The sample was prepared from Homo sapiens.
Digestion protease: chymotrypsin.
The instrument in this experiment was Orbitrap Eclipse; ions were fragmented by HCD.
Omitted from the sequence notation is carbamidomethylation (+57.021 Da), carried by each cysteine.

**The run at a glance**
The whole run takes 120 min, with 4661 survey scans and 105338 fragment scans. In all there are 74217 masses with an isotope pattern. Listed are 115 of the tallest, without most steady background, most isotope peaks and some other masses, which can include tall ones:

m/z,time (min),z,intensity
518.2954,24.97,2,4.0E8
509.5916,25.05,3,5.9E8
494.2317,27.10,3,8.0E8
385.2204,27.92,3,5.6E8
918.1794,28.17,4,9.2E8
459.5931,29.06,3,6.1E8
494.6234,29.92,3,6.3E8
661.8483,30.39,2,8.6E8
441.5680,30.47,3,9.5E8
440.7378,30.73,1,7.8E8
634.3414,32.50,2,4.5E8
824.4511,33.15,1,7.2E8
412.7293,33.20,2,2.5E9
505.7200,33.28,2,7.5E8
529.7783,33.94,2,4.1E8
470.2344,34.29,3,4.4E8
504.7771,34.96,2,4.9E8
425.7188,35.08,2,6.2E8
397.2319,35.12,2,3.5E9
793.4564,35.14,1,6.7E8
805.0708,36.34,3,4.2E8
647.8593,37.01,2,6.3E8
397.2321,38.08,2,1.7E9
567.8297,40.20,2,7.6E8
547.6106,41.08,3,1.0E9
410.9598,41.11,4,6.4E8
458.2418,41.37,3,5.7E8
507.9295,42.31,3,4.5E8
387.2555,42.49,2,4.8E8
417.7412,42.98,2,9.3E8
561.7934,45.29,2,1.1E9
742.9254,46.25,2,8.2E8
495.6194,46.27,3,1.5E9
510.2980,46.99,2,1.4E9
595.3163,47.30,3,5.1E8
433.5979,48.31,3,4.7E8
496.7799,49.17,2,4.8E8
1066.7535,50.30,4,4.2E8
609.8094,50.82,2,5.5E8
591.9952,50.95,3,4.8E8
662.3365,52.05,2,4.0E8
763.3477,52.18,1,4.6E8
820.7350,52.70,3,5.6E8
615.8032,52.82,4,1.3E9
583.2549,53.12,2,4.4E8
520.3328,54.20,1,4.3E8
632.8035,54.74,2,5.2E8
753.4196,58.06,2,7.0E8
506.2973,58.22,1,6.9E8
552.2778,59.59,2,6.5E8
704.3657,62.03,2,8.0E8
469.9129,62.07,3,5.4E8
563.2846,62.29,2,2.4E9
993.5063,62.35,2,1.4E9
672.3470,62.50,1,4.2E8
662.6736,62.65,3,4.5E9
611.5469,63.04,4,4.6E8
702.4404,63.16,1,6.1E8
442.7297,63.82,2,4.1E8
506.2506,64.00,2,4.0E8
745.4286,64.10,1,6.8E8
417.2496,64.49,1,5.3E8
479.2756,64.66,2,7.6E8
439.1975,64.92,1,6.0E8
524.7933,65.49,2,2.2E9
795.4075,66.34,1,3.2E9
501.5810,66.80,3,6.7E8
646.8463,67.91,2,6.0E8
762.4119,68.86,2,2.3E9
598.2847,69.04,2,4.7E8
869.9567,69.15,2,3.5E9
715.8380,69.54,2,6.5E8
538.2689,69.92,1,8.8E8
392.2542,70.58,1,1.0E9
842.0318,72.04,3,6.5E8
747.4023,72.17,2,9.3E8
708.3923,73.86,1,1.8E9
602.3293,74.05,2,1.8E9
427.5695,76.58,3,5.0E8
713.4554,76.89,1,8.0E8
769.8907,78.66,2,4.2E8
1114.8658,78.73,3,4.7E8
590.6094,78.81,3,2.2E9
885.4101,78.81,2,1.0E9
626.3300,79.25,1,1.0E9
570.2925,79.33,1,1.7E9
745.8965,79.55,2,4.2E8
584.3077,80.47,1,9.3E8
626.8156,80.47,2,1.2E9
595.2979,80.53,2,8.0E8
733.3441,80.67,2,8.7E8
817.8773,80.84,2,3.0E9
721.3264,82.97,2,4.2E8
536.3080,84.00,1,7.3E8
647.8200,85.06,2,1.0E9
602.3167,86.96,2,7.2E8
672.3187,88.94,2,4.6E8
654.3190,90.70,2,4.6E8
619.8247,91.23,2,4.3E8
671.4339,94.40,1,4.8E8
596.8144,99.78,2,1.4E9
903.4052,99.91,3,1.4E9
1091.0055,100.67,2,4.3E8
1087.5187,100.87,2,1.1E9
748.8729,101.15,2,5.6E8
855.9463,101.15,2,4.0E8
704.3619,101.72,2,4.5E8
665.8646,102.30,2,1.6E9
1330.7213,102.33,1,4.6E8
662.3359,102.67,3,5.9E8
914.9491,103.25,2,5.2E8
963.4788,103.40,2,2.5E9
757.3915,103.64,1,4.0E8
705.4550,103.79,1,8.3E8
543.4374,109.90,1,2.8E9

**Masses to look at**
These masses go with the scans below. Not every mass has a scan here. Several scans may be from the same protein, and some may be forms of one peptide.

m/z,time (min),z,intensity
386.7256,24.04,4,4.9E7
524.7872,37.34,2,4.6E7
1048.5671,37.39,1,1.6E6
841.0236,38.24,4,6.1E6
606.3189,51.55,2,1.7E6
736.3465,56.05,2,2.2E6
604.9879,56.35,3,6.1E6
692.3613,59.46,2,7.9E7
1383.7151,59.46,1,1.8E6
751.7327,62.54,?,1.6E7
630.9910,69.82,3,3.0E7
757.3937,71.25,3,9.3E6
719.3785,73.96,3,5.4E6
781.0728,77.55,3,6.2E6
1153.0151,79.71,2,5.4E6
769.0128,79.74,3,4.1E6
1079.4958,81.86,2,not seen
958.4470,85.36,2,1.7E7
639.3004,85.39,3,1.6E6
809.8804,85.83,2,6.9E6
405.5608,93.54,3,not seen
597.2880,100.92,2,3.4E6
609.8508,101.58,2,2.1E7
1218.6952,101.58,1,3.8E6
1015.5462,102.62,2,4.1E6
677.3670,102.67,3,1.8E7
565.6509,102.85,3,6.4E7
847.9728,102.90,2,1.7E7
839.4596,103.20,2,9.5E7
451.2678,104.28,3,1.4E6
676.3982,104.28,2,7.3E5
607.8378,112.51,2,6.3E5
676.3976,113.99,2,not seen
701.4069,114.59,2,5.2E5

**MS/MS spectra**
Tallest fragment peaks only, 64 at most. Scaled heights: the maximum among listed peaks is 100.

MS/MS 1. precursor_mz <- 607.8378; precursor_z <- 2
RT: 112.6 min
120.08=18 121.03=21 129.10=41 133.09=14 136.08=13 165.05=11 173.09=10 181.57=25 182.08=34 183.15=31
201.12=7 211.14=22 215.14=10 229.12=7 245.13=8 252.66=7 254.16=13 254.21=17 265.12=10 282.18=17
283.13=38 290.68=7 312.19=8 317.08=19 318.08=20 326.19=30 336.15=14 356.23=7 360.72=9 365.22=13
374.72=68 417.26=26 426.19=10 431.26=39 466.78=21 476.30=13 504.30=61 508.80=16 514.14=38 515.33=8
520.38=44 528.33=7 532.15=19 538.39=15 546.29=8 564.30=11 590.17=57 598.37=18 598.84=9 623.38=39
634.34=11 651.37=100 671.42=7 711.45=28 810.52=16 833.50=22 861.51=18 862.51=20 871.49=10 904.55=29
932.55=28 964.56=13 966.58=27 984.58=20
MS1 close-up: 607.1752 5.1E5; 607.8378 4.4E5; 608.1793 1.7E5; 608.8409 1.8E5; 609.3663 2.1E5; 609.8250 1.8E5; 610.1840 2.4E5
Labelled peaks:
ion	m/z
y1	182.08
y2	283.13
y5	564.30
b2	254.16
b4	504.30
b5	651.37
b5++	326.19
b6++	374.72
b7	861.51
b7++	431.26
b8	932.55
b8++	466.78
y2-H2O	265.12
y3-H2O	336.15
y5-H2O	546.29
a4	476.30
a5	623.38
a8	904.55
precursor-H2O++	598.84
int(PLA)	282.18
F immonium	120.08
Y immonium	136.08
Top hit: PRIHFPLATY (0.99)

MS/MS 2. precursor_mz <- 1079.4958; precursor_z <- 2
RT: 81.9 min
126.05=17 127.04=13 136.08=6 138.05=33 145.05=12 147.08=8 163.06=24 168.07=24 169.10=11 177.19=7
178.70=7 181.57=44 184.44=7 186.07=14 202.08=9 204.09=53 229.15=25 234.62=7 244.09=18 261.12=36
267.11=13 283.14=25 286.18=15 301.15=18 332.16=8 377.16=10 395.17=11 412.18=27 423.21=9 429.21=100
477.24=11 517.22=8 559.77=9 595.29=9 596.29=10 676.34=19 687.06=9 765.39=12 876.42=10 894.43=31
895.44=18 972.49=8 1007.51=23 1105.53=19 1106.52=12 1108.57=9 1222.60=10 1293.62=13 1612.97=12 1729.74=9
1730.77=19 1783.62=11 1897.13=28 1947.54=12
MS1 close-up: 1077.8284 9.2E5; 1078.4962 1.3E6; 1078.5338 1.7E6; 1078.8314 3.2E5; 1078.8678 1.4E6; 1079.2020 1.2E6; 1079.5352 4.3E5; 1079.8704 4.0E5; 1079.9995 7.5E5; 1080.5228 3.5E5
Labelled peaks:
ion	m/z
y1	147.08
y2	261.12
y3	332.16
y4	429.21
b2	267.11
b3	395.17
b5	595.29
b7	765.39
b8	894.43
b9	1007.51
b10	1108.57
b11	1222.60
b12	1293.62
y2-NH3	244.09
y4-NH3	412.18
b3-H2O	377.16
b6-H2O	676.34
b8-H2O	876.42
int(PAN)	283.14
Top hit: HEQLSVAEITNACFEPANQ (0.99)

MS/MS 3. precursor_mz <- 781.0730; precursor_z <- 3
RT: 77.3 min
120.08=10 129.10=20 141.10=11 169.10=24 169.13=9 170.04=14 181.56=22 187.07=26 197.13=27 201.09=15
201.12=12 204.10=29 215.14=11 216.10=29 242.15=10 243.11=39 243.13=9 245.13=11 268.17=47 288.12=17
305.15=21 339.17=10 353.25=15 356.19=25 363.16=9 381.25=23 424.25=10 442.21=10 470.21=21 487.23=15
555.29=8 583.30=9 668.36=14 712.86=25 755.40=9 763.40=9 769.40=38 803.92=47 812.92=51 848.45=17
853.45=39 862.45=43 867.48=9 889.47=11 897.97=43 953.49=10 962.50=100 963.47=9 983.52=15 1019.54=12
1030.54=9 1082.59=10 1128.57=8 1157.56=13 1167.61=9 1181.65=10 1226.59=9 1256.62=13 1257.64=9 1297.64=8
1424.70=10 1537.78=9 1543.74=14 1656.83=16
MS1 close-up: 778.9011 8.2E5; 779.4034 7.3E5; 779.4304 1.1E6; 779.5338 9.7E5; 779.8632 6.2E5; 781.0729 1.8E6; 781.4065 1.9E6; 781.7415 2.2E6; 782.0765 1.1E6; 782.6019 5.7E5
Labelled peaks:
ion	m/z
y2	204.10
y3	305.15
b2	169.10
b3	268.17
b4	381.25
b7	668.36
b11	1167.61
b13	1424.70
b13++	712.86
b14	1537.78
b14++	769.40
b15++	812.92
b16++	862.45
b17++	897.97
b18++	962.50
y2-NH3	187.07
y3-NH3	288.12
y11-NH3	1157.56
y15-NH3	1656.83
b15-H2O++	803.92
b16-H2O++	853.45
b18-H2O++	953.49
a2	141.10
a4	353.25
int(PV-CO)	169.13
int(PV)	197.13
int(AE)	201.09
int(IS)	201.12
int(IT)	215.14
int(TN)	216.10
int(QL)	242.15
int(EI)	243.13
Top hit: APVISAEKAYHEQLSVAEITNA (0.99)

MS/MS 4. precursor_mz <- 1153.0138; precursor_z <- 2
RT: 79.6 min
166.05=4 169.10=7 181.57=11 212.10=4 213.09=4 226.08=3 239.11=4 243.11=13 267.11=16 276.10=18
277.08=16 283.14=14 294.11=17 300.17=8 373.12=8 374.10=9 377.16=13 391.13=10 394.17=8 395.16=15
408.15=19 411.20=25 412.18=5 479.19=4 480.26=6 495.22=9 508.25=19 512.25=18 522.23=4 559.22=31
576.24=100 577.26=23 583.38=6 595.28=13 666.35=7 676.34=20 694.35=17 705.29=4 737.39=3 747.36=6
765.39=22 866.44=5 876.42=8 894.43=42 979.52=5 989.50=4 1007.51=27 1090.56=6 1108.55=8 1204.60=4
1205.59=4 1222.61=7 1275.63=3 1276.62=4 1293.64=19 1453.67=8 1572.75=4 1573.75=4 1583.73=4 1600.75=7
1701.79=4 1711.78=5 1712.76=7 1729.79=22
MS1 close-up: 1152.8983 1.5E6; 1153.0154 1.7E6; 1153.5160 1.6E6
Relative to scan 2, the neutral mass is about 147.04 Da heavier. The peaks in common include scan 2's b3, b5, b7, b8, b9, b10, b11 and b12. Shifted by that mass: that scan's y1 to 294.11 (y2 here), y2 to 408.15 (y3 here), y3 to 479.19 (y4 here), y4 to 576.24 (y5 here).
Labelled peaks:
ion	m/z
y1	166.05
y2	294.11
y3	408.15
y4	479.19
y5	576.24
y6	705.29
b2	267.11
b3	395.16
b4	508.25
b5	595.28
b6	694.35
b7	765.39
b8	894.43
b9	1007.51
b10	1108.55
b11	1222.61
b12	1293.64
b13	1453.67
b14	1600.75
b15	1729.79
y2-H2O	276.10
y2-NH3	277.08
y3-NH3	391.13
y5-CH4SO	512.25
y5-NH3	559.22
b3-H2O	377.16
b6-H2O	676.34
b8-H2O	876.42
b9-H2O	989.50
b10-H2O	1090.56
b11-H2O	1204.60
b11-NH3	1205.59
b12-H2O	1275.63
b12-NH3	1276.62
b14-NH3	1583.73
b15-H2O	1711.78
b15-NH3	1712.76
a2	239.11
a4	480.26
a6	666.35
a7	737.39
a8	866.44
a9	979.52
a14	1572.75
a15	1701.79
int(PA)	169.10
int(NQ)	243.11
int(PAN)	283.14
int(PANQ)	411.20
int(EPAN)	412.18
a14 M+1	1573.75
Top hit: HEQLSVAEITNACFEPANQM[Oxidation] (0.99)

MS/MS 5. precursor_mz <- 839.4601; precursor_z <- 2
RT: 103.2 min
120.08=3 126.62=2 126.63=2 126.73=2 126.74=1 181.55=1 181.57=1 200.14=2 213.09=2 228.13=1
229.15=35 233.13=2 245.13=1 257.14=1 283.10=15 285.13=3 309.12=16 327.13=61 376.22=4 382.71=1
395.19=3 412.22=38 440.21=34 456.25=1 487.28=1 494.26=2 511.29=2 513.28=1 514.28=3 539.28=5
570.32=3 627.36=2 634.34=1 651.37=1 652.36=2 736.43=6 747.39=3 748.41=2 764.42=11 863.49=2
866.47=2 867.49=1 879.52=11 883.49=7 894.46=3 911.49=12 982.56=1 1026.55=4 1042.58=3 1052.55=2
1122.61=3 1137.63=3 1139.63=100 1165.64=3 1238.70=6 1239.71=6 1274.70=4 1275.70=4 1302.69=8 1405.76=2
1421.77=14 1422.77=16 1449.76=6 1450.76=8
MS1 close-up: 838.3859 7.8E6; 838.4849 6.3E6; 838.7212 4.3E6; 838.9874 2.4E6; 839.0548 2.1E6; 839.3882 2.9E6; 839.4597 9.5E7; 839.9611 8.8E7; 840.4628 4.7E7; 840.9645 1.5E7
Labelled peaks:
ion	m/z
y2	229.15
y3	376.22
y4	513.28
y7	879.52
y8	1042.58
y9	1139.63
y9++	570.32
y10	1238.70
b2	213.09
b3	327.13
b4	440.21
b5	539.28
b9	1052.55
b10	1165.64
b11	1302.69
b12	1449.76
y9-NH3	1122.61
b3-H2O	309.12
a4	412.22
a5	511.29
a10	1137.63
a11	1274.70
a12	1421.77
int(NL-CO)	200.14
int(NL)	228.13
int(FP)	245.13
int(HF-CO)	257.14
int(HF)	285.13
int(PYPR)	514.28
int(PYPRI)	627.36
int(PRIHF)	651.37
int(PYPRIH)	764.42
F immonium	120.08
y10 M+1	1239.71
a11 M+1	1275.70
a12 M+1	1422.77
b12 M+1	1450.76
Top hit: [Gln->pyro-Glu]-QTNLVPYPRIHFPL (0.99)

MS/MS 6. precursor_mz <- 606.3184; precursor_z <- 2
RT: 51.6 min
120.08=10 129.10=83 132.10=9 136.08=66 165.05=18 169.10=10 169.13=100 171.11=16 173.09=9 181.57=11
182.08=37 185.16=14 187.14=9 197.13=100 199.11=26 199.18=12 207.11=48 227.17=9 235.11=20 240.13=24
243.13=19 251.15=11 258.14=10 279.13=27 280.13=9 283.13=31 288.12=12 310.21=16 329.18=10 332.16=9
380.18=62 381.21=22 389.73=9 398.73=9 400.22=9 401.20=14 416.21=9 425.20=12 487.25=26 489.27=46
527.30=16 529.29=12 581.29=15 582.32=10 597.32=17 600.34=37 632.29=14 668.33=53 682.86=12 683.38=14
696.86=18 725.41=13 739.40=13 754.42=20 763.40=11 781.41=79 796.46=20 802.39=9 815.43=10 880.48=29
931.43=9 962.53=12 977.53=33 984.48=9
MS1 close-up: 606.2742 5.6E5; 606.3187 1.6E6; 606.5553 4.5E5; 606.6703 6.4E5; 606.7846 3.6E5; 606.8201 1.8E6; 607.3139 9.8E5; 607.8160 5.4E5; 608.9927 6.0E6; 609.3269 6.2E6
Labelled peaks:
ion	m/z
y1	182.08
y3	381.21
y5	581.29
y6	668.33
y7	781.41
y8	880.48
y9	977.53
y9++	489.27
b2	235.11
b3	332.16
y7-H2O	763.40
a2	207.11
int(SAE)	288.12
int(PVI)	310.21
int(AEK)	329.18
int(AEKA)	400.22
int(ISAE)	401.20
int(SAEK)	416.21
int(PVISAE)	597.32
Y immonium	136.08
Top hit: YAPVISAEKAY (0.99)

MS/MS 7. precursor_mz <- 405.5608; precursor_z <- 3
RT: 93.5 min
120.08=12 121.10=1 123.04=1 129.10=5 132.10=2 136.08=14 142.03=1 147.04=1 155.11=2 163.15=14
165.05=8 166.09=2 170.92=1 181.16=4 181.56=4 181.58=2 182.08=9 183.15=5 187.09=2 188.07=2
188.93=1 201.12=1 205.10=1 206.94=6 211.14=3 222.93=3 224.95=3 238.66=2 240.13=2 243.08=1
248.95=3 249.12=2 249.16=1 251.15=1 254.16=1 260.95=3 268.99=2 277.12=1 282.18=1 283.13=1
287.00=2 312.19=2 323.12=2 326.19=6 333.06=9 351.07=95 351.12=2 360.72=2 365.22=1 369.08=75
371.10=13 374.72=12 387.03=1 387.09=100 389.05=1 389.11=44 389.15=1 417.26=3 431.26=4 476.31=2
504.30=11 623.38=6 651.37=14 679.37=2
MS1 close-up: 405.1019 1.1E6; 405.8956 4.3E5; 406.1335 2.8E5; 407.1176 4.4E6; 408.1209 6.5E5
The same neutral mass as scan 1, at another charge, but 19 min earlier. Recurring here: that scan's b2, b4, b5, b5++, b6++, b7++, y1 and y2.
Labelled peaks:
ion	m/z
y1	182.08
y2	283.13
b2	254.16
b4	504.30
b5	651.37
b5++	326.19
b6++	374.72
b7++	431.26
a4	476.31
a5	623.38
F immonium	120.08
Y immonium	136.08
Top hit: PRIHFPLATY (0.99)

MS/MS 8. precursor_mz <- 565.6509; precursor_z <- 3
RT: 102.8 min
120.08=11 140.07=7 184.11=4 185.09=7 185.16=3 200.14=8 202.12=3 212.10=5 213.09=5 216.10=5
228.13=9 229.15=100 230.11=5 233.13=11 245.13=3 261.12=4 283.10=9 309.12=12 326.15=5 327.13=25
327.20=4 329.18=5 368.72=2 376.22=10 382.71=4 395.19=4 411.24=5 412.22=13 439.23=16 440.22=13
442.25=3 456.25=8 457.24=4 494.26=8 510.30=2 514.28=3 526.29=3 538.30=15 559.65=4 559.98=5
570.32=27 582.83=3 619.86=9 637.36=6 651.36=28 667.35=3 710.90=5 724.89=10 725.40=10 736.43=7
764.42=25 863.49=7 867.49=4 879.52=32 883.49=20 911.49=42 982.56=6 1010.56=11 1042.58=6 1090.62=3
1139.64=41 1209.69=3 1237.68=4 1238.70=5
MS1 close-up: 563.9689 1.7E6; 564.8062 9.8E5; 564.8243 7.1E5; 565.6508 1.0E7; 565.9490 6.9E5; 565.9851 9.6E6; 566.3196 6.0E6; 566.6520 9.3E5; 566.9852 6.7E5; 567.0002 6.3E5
Relative to scan 5, this peptide measures about 17.03 Da heavier. The peaks in common include that scan's y2, y3, y7, y8, y9, y9++ and y10. Shifted by that mass: scan 5's b2 to 230.11, b4 to 457.24.
Labelled peaks:
ion	m/z
y2	229.15
y3	376.22
y7	879.52
y8	1042.58
y9	1139.64
y9++	570.32
y10	1238.70
y10++	619.86
b2	230.11
b4	457.24
b2-H2O	212.10
b2-NH3	213.09
b3-H2O	326.15
b3-NH3	327.13
b4-H2O	439.23
b4-NH3	440.22
b5-H2O	538.30
b9-H2O++	526.29
b10-H2O++	582.83
b11-H2O++	651.36
b12-H2O++	724.89
a2	202.12
precursor-H2O+++	559.65
int(NL-CO)	200.14
int(TN)	216.10
int(NL)	228.13
int(PY-CO)	233.13
int(FP)	245.13
int(PY)	261.12
int(NLV)	327.20
int(TNL)	329.18
int(PYPRIH)	764.42
F immonium	120.08
precursor-H2O+++ M+1	559.98
b12-H2O++ M+1	725.40
Top hit: QTNLVPYPRIHFPL (0.99)

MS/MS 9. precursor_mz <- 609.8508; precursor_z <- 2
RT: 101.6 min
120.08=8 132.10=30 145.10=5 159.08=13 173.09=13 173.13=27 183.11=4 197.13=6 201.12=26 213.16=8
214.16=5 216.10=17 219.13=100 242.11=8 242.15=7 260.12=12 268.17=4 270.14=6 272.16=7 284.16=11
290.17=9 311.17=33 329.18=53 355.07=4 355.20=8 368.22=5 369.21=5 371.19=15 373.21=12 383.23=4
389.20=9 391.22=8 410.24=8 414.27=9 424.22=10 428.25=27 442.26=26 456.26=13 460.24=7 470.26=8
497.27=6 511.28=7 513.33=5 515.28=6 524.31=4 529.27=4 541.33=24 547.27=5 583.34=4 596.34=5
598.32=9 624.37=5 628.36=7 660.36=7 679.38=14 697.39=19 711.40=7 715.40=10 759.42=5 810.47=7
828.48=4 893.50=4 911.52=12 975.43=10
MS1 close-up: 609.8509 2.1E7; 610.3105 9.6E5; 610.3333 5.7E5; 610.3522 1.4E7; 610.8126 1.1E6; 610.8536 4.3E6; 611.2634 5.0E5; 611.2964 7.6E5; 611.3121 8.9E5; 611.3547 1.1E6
Labelled peaks:
ion	m/z
y1	132.10
y2	219.13
y3	290.17
y4	391.22
b2	201.12
b3	329.18
b4	442.26
b5	541.33
b6	628.36
b7	715.40
b8	828.48
y3-H2O	272.16
y4-H2O	373.21
y7-H2O	660.36
y8-H2O	759.42
b2-H2O	183.11
b3-H2O	311.17
b5-NH3	524.31
b7-H2O	697.39
b8-H2O	810.47
b9-H2O	911.52
a2	173.13
a4	414.27
int(TA-CO)	145.10
int(AS)	159.08
int(TA)	173.09
int(IV)	213.16
int(QI-CO)	214.16
int(SQ)	216.10
int(TAS-H2O)	242.11
int(QI)	242.15
int(TAS)	260.12
int(SSIT)	389.20
int(SQIV)	428.25
Top hit: ISQIVSSITASL (0.99)

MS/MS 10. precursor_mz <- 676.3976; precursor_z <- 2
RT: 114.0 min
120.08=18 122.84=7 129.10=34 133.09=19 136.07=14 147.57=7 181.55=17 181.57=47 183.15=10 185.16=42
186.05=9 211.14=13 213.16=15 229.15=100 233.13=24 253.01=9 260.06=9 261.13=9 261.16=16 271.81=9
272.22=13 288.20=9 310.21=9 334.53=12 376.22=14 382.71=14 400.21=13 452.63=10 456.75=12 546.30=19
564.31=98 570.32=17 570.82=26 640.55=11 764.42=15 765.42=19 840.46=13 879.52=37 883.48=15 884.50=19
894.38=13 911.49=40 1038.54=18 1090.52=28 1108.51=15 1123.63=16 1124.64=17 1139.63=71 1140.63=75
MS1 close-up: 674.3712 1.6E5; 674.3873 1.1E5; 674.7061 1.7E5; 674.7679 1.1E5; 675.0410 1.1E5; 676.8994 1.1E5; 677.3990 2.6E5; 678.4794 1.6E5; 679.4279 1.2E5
Relative to scan 8, this peptide measures about 343.15 Da lighter. Shared peaks include that scan's y2, y3, y7 and y9.
Labelled peaks:
ion	m/z
y2	229.15
y3	376.22
y7	879.52
y9	1139.63
b2	213.16
b3	310.21
b5	570.32
b9	1123.63
y2-H2O	211.14
a2	185.16
int(PYPRIH)	764.42
F immonium	120.08
Y immonium	136.07
b9 M+1	1124.64
y9 M+1	1140.63
Top hit: LVPYPRIHFPL (0.99)

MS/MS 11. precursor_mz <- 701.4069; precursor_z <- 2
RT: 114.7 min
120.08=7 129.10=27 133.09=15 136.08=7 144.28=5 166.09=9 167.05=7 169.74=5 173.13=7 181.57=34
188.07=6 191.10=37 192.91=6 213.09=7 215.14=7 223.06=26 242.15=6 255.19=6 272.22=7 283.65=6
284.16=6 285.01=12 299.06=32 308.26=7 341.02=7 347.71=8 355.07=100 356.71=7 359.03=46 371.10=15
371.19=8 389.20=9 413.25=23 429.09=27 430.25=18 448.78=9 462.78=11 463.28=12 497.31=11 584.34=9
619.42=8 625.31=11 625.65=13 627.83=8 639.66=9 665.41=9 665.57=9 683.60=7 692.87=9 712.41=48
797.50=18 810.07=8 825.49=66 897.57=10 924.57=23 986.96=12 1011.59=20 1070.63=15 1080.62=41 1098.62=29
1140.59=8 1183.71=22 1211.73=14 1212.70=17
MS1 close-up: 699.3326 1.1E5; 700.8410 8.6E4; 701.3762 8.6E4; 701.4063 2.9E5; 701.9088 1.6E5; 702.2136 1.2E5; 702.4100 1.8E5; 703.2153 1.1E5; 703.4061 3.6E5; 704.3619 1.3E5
Labelled peaks:
ion	m/z
y2	191.10
b4	497.31
b5	584.34
b6	712.41
b6++	356.71
b7	825.49
b7++	413.25
b8	924.57
b8++	462.78
b9	1011.59
b10	1098.62
b11	1211.73
b6-H2O++	347.71
b10-H2O	1080.62
a7	797.50
a10	1070.63
a11	1183.71
b8++ M+1	463.28
Top hit: NRLISQIVSSITA (0.99)

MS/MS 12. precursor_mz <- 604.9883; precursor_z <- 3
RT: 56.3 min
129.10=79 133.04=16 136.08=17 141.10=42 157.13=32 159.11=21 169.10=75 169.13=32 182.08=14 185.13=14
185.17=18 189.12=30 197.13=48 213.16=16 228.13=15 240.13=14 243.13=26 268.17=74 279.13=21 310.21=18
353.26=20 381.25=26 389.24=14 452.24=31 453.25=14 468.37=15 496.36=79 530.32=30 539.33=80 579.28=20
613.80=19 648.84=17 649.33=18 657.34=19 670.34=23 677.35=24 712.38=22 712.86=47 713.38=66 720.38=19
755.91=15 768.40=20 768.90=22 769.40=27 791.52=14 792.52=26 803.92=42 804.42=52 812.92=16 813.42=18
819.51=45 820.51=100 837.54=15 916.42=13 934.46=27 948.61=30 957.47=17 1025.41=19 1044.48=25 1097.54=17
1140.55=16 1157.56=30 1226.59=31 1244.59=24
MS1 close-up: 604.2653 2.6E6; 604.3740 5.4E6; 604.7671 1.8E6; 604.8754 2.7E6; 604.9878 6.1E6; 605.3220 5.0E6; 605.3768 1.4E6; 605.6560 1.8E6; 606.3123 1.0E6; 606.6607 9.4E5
Against scan 3, the neutral mass is about 528.25 Da lighter. Recurring here: scan 3's b2, b3, b4, b13++, b14++ and b15++.
Labelled peaks:
ion	m/z
y2	189.12
y4	389.24
b2	169.10
b3	268.17
b4	381.25
b12++	648.84
b13++	712.86
b14++	769.40
b15++	812.92
b15-H2O++	803.92
a2	141.10
a4	353.26
int(PVI)	310.21
Y immonium	136.08
b12++ M+1	649.33
b15-H2O++ M+1	804.42
b15++ M+1	813.42
Top hit: APVISAEKAYHEQLSVA (0.99)

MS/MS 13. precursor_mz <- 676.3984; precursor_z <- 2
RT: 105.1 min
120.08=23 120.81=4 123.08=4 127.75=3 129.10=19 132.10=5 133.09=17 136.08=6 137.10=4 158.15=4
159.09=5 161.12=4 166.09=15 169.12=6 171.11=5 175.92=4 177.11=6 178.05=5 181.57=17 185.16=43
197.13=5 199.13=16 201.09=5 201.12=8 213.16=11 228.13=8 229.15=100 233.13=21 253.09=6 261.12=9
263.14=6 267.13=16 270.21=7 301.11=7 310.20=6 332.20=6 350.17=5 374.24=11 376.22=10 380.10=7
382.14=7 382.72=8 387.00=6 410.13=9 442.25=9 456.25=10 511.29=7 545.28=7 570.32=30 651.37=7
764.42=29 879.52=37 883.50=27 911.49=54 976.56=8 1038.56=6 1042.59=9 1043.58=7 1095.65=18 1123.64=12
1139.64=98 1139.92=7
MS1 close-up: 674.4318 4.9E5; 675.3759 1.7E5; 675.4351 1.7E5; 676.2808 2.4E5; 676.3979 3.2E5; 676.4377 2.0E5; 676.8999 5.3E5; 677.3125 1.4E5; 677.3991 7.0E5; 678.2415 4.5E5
The same precursor as scan 10, but 9 min earlier. Recurring here: that scan's b2, b5, b9, y2, y3, y7 and y9.
Labelled peaks:
ion	m/z
y1	132.10
y2	229.15
y3	376.22
y7	879.52
y8	1042.59
y9	1139.64
b2	213.16
b5	570.32
b8	976.56
b9	1123.64
a2	185.16
a9	1095.65
int(VP)	197.13
int(PY-CO)	233.13
int(PY)	261.12
int(PRIHF)	651.37
int(PYPRIH)	764.42
F immonium	120.08
Y immonium	136.08
Top hit: LVPYPRIHFPL (0.99)

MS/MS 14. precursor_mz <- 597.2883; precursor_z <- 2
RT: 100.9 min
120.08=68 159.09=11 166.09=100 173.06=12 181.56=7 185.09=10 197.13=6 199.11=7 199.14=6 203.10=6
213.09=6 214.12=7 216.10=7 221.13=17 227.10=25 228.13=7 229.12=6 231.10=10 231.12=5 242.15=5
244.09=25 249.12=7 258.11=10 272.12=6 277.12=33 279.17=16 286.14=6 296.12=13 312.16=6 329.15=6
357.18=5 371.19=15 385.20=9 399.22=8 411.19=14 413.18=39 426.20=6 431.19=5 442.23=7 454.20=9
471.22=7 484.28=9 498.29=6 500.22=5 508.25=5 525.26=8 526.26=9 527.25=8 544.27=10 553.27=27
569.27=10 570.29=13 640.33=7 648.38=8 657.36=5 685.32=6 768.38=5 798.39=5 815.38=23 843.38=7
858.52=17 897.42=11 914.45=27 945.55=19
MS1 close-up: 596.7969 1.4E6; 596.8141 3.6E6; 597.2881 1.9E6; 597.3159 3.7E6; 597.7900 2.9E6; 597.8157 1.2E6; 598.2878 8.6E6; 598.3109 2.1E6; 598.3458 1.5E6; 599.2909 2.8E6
Labelled peaks:
ion	m/z
y1	166.09
b2	173.06
b3	244.09
b4	357.18
b5	471.22
b6	570.29
b7	685.32
y2-H2O	277.12
b5-NH3	454.20
a3	216.10
int(GAL)	242.15
int(NVD)	329.15
int(LNVD)	442.23
F immonium	120.08
Top hit: DGALNVDLTEF (0.99)

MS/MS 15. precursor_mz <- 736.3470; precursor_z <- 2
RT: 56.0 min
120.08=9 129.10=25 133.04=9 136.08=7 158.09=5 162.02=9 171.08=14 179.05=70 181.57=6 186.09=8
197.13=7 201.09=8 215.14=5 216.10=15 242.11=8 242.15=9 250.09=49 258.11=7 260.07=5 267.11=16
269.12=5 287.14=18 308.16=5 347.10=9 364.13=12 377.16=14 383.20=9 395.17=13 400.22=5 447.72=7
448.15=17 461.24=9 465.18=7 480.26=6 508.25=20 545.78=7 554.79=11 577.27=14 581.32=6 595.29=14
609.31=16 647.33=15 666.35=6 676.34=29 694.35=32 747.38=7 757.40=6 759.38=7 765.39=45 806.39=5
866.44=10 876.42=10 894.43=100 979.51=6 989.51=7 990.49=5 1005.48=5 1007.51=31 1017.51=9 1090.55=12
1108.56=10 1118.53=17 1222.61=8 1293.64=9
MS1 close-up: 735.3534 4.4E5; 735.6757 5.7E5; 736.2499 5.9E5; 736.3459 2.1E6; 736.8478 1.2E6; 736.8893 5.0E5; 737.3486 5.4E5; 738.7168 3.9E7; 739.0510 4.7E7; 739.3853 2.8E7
Compared with scan 2, the neutral mass is about 686.30 Da lighter. The peaks in common include scan 2's b3, b5, b7, b8, b9, b10, b11 and b12.
Labelled peaks:
ion	m/z
y1	179.05
y2	250.09
y3	364.13
y4	465.18
b2	267.11
b3	395.17
b4	508.25
b5	595.29
b6	694.35
b7	765.39
b7++	383.20
b8	894.43
b8++	447.72
b9	1007.51
b10	1108.56
b10++	554.79
b11	1222.61
b12	1293.64
b12++	647.33
y3-NH3	347.10
y4-NH3	448.15
b3-H2O	377.16
b5-H2O	577.27
b6-H2O	676.34
b7-H2O	747.38
b8-H2O	876.42
b9-H2O	989.51
b9-NH3	990.49
b10-H2O	1090.55
b10-H2O++	545.78
a4	480.26
a8	866.44
int(NA-CO)	158.09
int(NA)	186.09
int(IT-H2O)	197.13
int(AE)	201.09
int(IT)	215.14
int(TN)	216.10
int(QL)	242.15
int(EQ)	258.11
int(TNA-H2O)	269.12
int(TNA)	287.14
int(ITNA)	400.22
C(cam) immonium	133.04
Top hit: HEQLSVAEITNAC (0.99)

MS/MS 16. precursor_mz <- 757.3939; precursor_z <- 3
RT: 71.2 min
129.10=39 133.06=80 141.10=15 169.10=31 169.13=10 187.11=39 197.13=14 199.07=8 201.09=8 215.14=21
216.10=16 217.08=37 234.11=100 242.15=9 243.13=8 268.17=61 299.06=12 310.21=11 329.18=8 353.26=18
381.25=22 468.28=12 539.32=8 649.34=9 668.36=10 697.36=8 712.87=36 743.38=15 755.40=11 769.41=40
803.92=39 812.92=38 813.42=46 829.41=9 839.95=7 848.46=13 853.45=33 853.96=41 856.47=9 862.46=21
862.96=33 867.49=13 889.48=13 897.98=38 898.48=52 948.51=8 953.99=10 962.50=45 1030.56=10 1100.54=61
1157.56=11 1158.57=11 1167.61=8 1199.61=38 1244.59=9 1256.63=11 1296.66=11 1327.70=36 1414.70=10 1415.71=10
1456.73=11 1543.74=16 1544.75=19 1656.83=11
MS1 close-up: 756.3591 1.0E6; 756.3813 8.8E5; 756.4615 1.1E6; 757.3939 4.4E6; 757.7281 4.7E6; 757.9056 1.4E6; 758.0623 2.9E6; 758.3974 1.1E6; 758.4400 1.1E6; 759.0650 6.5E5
Compared with scan 3, the neutral mass is about 71.04 Da lighter. The peaks in common include that scan's b7, b11, b13++, b14++, b15++, b16++, b17++ and b18++. Shifted by that mass: that scan's y2 to 133.06 (y1 here), y3 to 234.11 (y2 here).
Labelled peaks:
ion	m/z
y1	133.06
y2	234.11
b2	169.10
b3	268.17
b4	381.25
b5	468.28
b6	539.32
b7	668.36
b9	867.49
b10	1030.56
b11	1167.61
b12	1296.66
b13++	712.87
b14++	769.41
b15++	812.92
b16++	862.46
b17++	897.98
b18++	962.50
y2-H2O	216.10
y2-NH3	217.08
y3-H2O	329.18
y13-H2O	1456.73
b15-H2O++	803.92
b16-H2O++	853.45
b16-NH3++	853.96
b18-NH3++	953.99
a2	141.10
a4	353.26
int(PV-CO)	169.13
int(SV)	187.11
int(PV)	197.13
int(AE)	201.09
int(IT)	215.14
int(QL)	242.15
int(EI)	243.13
int(PVI)	310.21
b15++ M+1	813.42
b16++ M+1	862.96
b17++ M+1	898.48
Top hit: APVISAEKAYHEQLSVAEITN (0.99)

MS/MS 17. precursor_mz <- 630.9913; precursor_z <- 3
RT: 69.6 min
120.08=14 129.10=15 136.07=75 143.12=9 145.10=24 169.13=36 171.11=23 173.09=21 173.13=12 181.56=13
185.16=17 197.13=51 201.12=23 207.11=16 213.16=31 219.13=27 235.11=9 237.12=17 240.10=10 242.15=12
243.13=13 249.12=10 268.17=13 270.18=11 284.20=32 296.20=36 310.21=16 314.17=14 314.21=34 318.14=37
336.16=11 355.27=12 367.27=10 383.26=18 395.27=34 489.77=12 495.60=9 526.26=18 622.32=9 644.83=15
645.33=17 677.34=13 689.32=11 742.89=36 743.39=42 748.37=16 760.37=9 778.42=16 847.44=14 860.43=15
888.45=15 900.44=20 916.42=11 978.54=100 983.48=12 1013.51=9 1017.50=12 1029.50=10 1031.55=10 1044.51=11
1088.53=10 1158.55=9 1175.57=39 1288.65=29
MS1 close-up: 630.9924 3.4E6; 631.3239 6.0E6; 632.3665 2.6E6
Labelled peaks:
ion	m/z
y4	526.26
y5	689.32
y6	760.37
y7	888.45
y8	1017.50
y9	1088.53
y10	1175.57
y11	1288.65
y11++	644.83
y13++	742.89
y14++	778.42
b2	173.09
b3	336.16
y2-H2O	242.15
y2-NH3	243.13
y10-NH3	1158.55
b3-H2O	318.14
a2	145.10
int(APV)	268.17
int(PVI)	310.21
Y immonium	136.07
y11++ M+1	645.33
y13++ M+1	743.39
Top hit: ATYAPVISAEKAYHEQL (0.99)

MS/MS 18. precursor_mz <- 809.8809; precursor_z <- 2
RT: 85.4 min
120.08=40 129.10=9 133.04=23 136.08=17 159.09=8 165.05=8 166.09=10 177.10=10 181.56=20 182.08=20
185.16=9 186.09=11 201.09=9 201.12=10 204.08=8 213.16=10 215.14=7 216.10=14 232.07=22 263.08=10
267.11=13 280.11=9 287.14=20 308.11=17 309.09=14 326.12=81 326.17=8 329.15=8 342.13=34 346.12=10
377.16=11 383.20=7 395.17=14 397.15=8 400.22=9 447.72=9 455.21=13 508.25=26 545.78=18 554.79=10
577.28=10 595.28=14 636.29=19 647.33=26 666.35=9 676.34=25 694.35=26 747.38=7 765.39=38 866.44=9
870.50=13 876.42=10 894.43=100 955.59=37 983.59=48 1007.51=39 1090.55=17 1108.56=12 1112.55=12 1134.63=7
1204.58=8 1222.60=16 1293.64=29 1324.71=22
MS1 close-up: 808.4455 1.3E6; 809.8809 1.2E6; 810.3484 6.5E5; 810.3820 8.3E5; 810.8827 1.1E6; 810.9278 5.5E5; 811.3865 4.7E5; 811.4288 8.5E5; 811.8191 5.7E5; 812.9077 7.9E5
Relative to scan 15, this peptide measures about 147.07 Da heavier. Shared peaks include scan 15's b8, b8++, b9, b10, b10++, b11, b12 and b12++. Shifted by that mass: that scan's y1 to 326.12 (y2 here), y2 to 397.15 (y3 here).
Labelled peaks:
ion	m/z
y1	166.09
y2	326.12
y3	397.15
b2	267.11
b3	395.17
b4	508.25
b5	595.28
b6	694.35
b7	765.39
b7++	383.20
b8	894.43
b8++	447.72
b9	1007.51
b10	1108.56
b10++	554.79
b11	1222.60
b12	1293.64
b12++	647.33
y2-H2O	308.11
b3-H2O	377.16
b5-H2O	577.28
b6-H2O	676.34
b7-H2O	747.38
b8-H2O	876.42
b10-H2O	1090.55
b10-H2O++	545.78
a6	666.35
a8	866.44
int(NA)	186.09
int(AE)	201.09
int(LS)	201.12
int(AC-CO)	204.08
int(IT)	215.14
int(TN)	216.10
int(AC)	232.07
int(TNA)	287.14
int(NAC)	346.12
int(ITNA)	400.22
F immonium	120.08
C(cam) immonium	133.04
Top hit: HEQLSVAEITNACF (0.99)

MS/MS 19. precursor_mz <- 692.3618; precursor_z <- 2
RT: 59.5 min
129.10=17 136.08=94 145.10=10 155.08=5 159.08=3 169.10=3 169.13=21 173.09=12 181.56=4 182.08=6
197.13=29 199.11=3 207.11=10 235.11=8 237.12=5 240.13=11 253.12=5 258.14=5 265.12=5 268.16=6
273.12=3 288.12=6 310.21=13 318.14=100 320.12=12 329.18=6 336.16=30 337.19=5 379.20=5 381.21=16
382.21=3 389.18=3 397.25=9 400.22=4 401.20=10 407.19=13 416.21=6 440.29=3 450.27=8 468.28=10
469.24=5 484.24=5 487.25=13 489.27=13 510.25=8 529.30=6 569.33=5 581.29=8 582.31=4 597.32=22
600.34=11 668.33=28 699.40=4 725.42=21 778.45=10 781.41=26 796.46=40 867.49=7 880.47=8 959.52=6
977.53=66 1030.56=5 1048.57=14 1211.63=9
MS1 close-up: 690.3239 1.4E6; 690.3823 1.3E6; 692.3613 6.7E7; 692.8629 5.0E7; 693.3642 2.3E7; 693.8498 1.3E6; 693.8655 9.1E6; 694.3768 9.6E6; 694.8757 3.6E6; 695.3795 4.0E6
Against scan 6, the neutral mass is about 172.09 Da heavier. The peaks in common include that scan's y1, y3, y5, y6, y7, y8, y9 and y9++. Shifted by that mass: that scan's b2 to 407.19 (b4 here).
Labelled peaks:
ion	m/z
y1	182.08
y2	253.12
y3	381.21
y4	510.25
y5	581.29
y6	668.33
y7	781.41
y8	880.47
y9	977.53
y9++	489.27
y10	1048.57
y11	1211.63
b2	173.09
b3	336.16
b4	407.19
y2-H2O	235.11
y9-H2O	959.52
y10-H2O	1030.56
b2-H2O	155.08
b3-H2O	318.14
b4-H2O	389.18
a2	145.10
a4	379.20
int(SA)	159.08
int(AP)	169.10
int(PV-CO)	169.13
int(PV)	197.13
int(TY-CO)	237.12
int(EK-H2O)	240.13
int(EK)	258.14
int(TY)	265.12
int(APV)	268.16
int(SAE)	288.12
int(PVI)	310.21
int(AEK)	329.18
int(PVIS)	397.25
int(AEKA)	400.22
int(ISAE)	401.20
int(SAEK)	416.21
int(PVISA)	468.28
int(PVISAE)	597.32
Y immonium	136.08
Top hit: ATYAPVISAEKAY (0.99)

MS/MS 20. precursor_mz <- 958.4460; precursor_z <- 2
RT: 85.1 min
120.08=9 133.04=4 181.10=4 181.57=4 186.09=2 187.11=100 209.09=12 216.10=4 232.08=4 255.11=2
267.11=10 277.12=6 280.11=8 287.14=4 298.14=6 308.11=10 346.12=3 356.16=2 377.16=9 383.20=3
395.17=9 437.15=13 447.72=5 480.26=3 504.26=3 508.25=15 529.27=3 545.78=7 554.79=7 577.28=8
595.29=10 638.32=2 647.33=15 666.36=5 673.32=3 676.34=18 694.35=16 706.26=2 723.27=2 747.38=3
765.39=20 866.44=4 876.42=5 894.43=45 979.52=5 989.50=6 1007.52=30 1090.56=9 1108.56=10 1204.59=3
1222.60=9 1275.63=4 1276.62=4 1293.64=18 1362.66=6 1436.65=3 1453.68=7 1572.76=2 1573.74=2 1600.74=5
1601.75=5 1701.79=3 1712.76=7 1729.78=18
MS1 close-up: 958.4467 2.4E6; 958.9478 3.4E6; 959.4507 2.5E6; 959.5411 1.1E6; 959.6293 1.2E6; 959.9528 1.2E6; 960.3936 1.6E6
Against scan 2, this peptide measures about 242.10 Da lighter. The peaks in common include scan 2's b3, b5, b7, b8, b9, b10, b11 and b12. Shifted by that mass: scan 2's y4 to 187.11 (y2 here).
Labelled peaks:
ion	m/z
y2	187.11
b2	267.11
b3	395.17
b4	508.25
b5	595.29
b6	694.35
b7	765.39
b8	894.43
b8++	447.72
b9	1007.52
b9++	504.26
b10	1108.56
b10++	554.79
b11	1222.60
b12	1293.64
b12++	647.33
b13	1453.68
b14	1600.74
b15	1729.78
y3-H2O	298.14
b3-H2O	377.16
b5-H2O	577.28
b6-H2O	676.34
b7-H2O	747.38
b8-H2O	876.42
b9-H2O	989.50
b10-H2O	1090.56
b10-H2O++	545.78
b11-H2O	1204.59
b12-H2O	1275.63
b12-NH3	1276.62
b12-H2O++	638.32
b13-NH3	1436.65
b15-NH3	1712.76
a4	480.26
a6	666.36
a8	866.44
a9	979.52
a14	1572.76
a15	1701.79
int(NA)	186.09
int(TN)	216.10
int(AC)	232.08
int(FE)	277.12
int(CF-CO)	280.11
int(TNA)	287.14
int(CF)	308.11
int(NAC)	346.12
int(CFE)	437.15
F immonium	120.08
C(cam) immonium	133.04
b14 M+1	1601.75
Top hit: HEQLSVAEITNACFEPA (0.99)

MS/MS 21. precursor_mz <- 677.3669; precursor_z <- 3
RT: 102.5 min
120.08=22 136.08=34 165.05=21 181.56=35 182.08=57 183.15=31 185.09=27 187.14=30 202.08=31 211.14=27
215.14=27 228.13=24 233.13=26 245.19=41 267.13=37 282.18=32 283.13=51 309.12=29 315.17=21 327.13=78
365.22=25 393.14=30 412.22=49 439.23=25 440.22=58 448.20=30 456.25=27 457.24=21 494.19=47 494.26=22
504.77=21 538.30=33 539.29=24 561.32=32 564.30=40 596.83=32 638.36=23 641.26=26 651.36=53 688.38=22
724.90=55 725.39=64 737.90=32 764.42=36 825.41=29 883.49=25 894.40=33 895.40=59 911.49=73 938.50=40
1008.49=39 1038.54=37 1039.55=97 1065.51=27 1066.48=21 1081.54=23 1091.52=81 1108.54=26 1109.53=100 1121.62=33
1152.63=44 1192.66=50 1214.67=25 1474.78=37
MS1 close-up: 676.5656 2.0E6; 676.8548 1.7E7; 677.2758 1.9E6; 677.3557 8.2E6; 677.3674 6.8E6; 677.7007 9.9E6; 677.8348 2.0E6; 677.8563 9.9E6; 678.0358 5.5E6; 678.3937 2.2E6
Against scan 8, the neutral mass is about 335.15 Da heavier. The peaks in common include scan 8's b4. Moved by the same mass, divided by the ion's charge: scan 8's y2 to 564.30 (y5 here), y7 to 1214.67 (y10 here), y9 to 1474.78 (y12 here), y9++ to 737.90 (y12++ here).
Labelled peaks:
ion	m/z
y1	182.08
y2	283.13
y5	564.30
y10	1214.67
y12	1474.78
y12++	737.90
b4	457.24
b3-NH3	327.13
b4-H2O	439.23
b4-NH3	440.22
b5-H2O	538.30
b11-H2O++	651.36
b12-H2O++	724.90
int(PLA)	282.18
int(PYPRIH)	764.42
F immonium	120.08
Y immonium	136.08
b12-H2O++ M+1	725.39
Top hit: QTNLVPYPRIHFPLATY (0.90)

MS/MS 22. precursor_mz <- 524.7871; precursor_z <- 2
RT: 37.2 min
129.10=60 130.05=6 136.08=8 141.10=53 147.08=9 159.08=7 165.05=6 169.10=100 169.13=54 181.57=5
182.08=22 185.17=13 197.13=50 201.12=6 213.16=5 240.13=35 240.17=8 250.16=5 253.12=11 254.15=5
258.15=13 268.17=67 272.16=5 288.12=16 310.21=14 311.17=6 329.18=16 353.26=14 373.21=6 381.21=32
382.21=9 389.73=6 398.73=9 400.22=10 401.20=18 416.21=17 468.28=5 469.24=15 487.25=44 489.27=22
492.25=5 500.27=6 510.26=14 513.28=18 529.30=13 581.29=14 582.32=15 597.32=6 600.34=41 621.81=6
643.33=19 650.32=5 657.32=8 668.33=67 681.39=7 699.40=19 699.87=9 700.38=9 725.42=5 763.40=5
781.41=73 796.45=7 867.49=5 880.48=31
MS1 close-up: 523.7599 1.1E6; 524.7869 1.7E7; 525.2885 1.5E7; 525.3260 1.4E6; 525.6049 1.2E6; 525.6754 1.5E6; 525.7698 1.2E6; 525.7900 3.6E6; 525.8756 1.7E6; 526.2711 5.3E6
Against scan 6, the neutral mass is about 163.06 Da lighter. Recurring here: that scan's y1, y3, y5, y6, y7, y8 and y9++. Moved by the same mass: that scan's b3 to 169.10 (b2 here).
Labelled peaks:
ion	m/z
y1	182.08
y2	253.12
y3	381.21
y4	510.26
y5	581.29
y6	668.33
y7	781.41
y8	880.48
y9++	489.27
b2	169.10
b3	268.17
b5	468.28
b8	796.45
b8++	398.73
b9	867.49
y4-H2O	492.25
y6-H2O	650.32
y7-H2O	763.40
b3-H2O	250.16
b8-H2O++	389.73
a2	141.10
a3	240.17
int(SA)	159.08
int(PV-CO)	169.13
int(VI-CO)	185.17
int(PV)	197.13
int(IS)	201.12
int(VI)	213.16
int(EK-H2O)	240.13
int(ISA-H2O)	254.15
int(EK)	258.15
int(ISA)	272.16
int(SAE)	288.12
int(PVI)	310.21
int(AEK-H2O)	311.17
int(AEK)	329.18
int(AEKA)	400.22
int(ISAE)	401.20
int(SAEK)	416.21
int(PVISAE)	597.32
Y immonium	136.08
Top hit: APVISAEKAY (0.99)

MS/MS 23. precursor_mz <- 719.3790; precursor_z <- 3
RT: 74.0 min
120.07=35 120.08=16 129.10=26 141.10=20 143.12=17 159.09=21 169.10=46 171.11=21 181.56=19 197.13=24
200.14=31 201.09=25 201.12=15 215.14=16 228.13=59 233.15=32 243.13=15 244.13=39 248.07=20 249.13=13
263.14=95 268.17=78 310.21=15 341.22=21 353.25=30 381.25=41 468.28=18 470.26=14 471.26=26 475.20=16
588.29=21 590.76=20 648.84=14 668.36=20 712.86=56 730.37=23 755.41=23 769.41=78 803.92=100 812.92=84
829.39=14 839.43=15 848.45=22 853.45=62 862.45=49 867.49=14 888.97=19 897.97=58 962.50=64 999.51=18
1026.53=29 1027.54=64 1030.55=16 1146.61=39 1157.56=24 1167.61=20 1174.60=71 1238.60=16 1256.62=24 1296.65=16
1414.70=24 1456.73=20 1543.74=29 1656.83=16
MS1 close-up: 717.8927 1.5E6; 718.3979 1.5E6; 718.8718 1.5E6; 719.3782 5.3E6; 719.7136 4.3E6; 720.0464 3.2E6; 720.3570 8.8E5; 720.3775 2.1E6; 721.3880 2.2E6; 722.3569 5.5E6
Compared with scan 16, this peptide measures about 114.04 Da lighter. The peaks in common include that scan's b11, b12, b13++, b14++, b15++, b16++, b17++ and b18++. Shifted by that mass: scan 16's y2 to 120.07 (y1 here).
Labelled peaks:
ion	m/z
y1	120.07
y2	233.15
b2	169.10
b3	268.17
b4	381.25
b5	468.28
b7	668.36
b9	867.49
b10	1030.55
b11	1167.61
b12	1296.65
b12++	648.84
b13++	712.86
b14++	769.41
b15++	812.92
b16++	862.45
b17++	897.97
b18++	962.50
y2-H2O	215.14
b15-H2O++	803.92
b16-H2O++	853.45
b17-H2O++	888.97
a2	141.10
a4	353.25
int(VA-CO)	143.12
int(VA)	171.11
int(PV)	197.13
int(KA)	200.14
int(AE)	201.09
int(IS)	201.12
int(EI)	243.13
int(PVI)	310.21
Top hit: APVISAEKAYHEQLSVAEIT (0.99)

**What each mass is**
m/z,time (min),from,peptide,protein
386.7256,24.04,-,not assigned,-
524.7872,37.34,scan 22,APVISAEKAY,TUBA1B (or a close relative)
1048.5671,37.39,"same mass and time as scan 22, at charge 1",APVISAEKAY,TUBA1B (or a close relative)
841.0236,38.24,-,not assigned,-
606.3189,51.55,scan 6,YAPVISAEKAY,TUBA1B (or a close relative)
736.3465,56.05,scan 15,HEQLSVAEITNAC,TUBA1B (or a close relative)
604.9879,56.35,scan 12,APVISAEKAYHEQLSVA,TUBA1B (or a close relative)
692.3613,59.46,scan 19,ATYAPVISAEKAY,TUBA1B (or a close relative)
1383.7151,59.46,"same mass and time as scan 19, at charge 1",ATYAPVISAEKAY,TUBA1B (or a close relative)
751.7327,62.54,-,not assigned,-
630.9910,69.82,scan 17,ATYAPVISAEKAYHEQL,TUBA1B (or a close relative)
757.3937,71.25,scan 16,APVISAEKAYHEQLSVAEITN,TUBA1B (or a close relative)
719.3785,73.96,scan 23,APVISAEKAYHEQLSVAEIT,TUBA1B (or a close relative)
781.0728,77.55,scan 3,APVISAEKAYHEQLSVAEITNA,TUBA1B (or a close relative)
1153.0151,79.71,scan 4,HEQLSVAEITNACFEPANQM[Oxidation],TUBA1B (or a close relative)
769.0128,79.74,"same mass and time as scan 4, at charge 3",HEQLSVAEITNACFEPANQM[Oxidation],TUBA1B (or a close relative)
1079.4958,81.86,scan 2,HEQLSVAEITNACFEPANQ,TUBA1B (or a close relative)
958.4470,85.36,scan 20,HEQLSVAEITNACFEPA,TUBA1B (or a close relative)
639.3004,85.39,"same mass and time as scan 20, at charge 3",HEQLSVAEITNACFEPA,TUBA1B (or a close relative)
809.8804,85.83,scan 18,HEQLSVAEITNACF,TUBA1B (or a close relative)
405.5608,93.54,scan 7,PRIHFPLATY,TUBA1B (or a close relative)
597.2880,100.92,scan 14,DGALNVDLTEF,TUBA1B (or a close relative)
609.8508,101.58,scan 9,ISQIVSSITASL,TUBA1B (or a close relative)
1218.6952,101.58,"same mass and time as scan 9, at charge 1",ISQIVSSITASL,TUBA1B (or a close relative)
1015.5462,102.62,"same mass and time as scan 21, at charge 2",QTNLVPYPRIHFPLATY,TUBA1B (or a close relative)
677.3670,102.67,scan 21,QTNLVPYPRIHFPLATY,TUBA1B (or a close relative)
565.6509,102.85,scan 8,QTNLVPYPRIHFPL,TUBA1B (or a close relative)
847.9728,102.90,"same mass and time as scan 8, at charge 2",QTNLVPYPRIHFPL,TUBA1B (or a close relative)
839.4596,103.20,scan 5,[Gln->pyro-Glu]-QTNLVPYPRIHFPL,TUBA1B (or a close relative)
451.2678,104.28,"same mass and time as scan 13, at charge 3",LVPYPRIHFPL,TUBA1B (or a close relative)
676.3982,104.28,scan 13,LVPYPRIHFPL,TUBA1B (or a close relative)
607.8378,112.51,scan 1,PRIHFPLATY,TUBA1B (or a close relative)
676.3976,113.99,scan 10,LVPYPRIHFPL,TUBA1B (or a close relative)
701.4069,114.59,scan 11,NRLISQIVSSITA,TUBA1B (or a close relative)

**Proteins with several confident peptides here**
- Scans 1, 2, 3, 4, 5, 6, 7, 8, 9, 10, 11, 12, 13, 14, 15, 16, 17, 18, 19, 20, 21, 22 and 23: 20 peptides of Tubulin alpha-1B chain (TUBA1B, P68363). These scans cover residues 228-242 and 245-302 of its 451 residues. Each could also come from a close relative.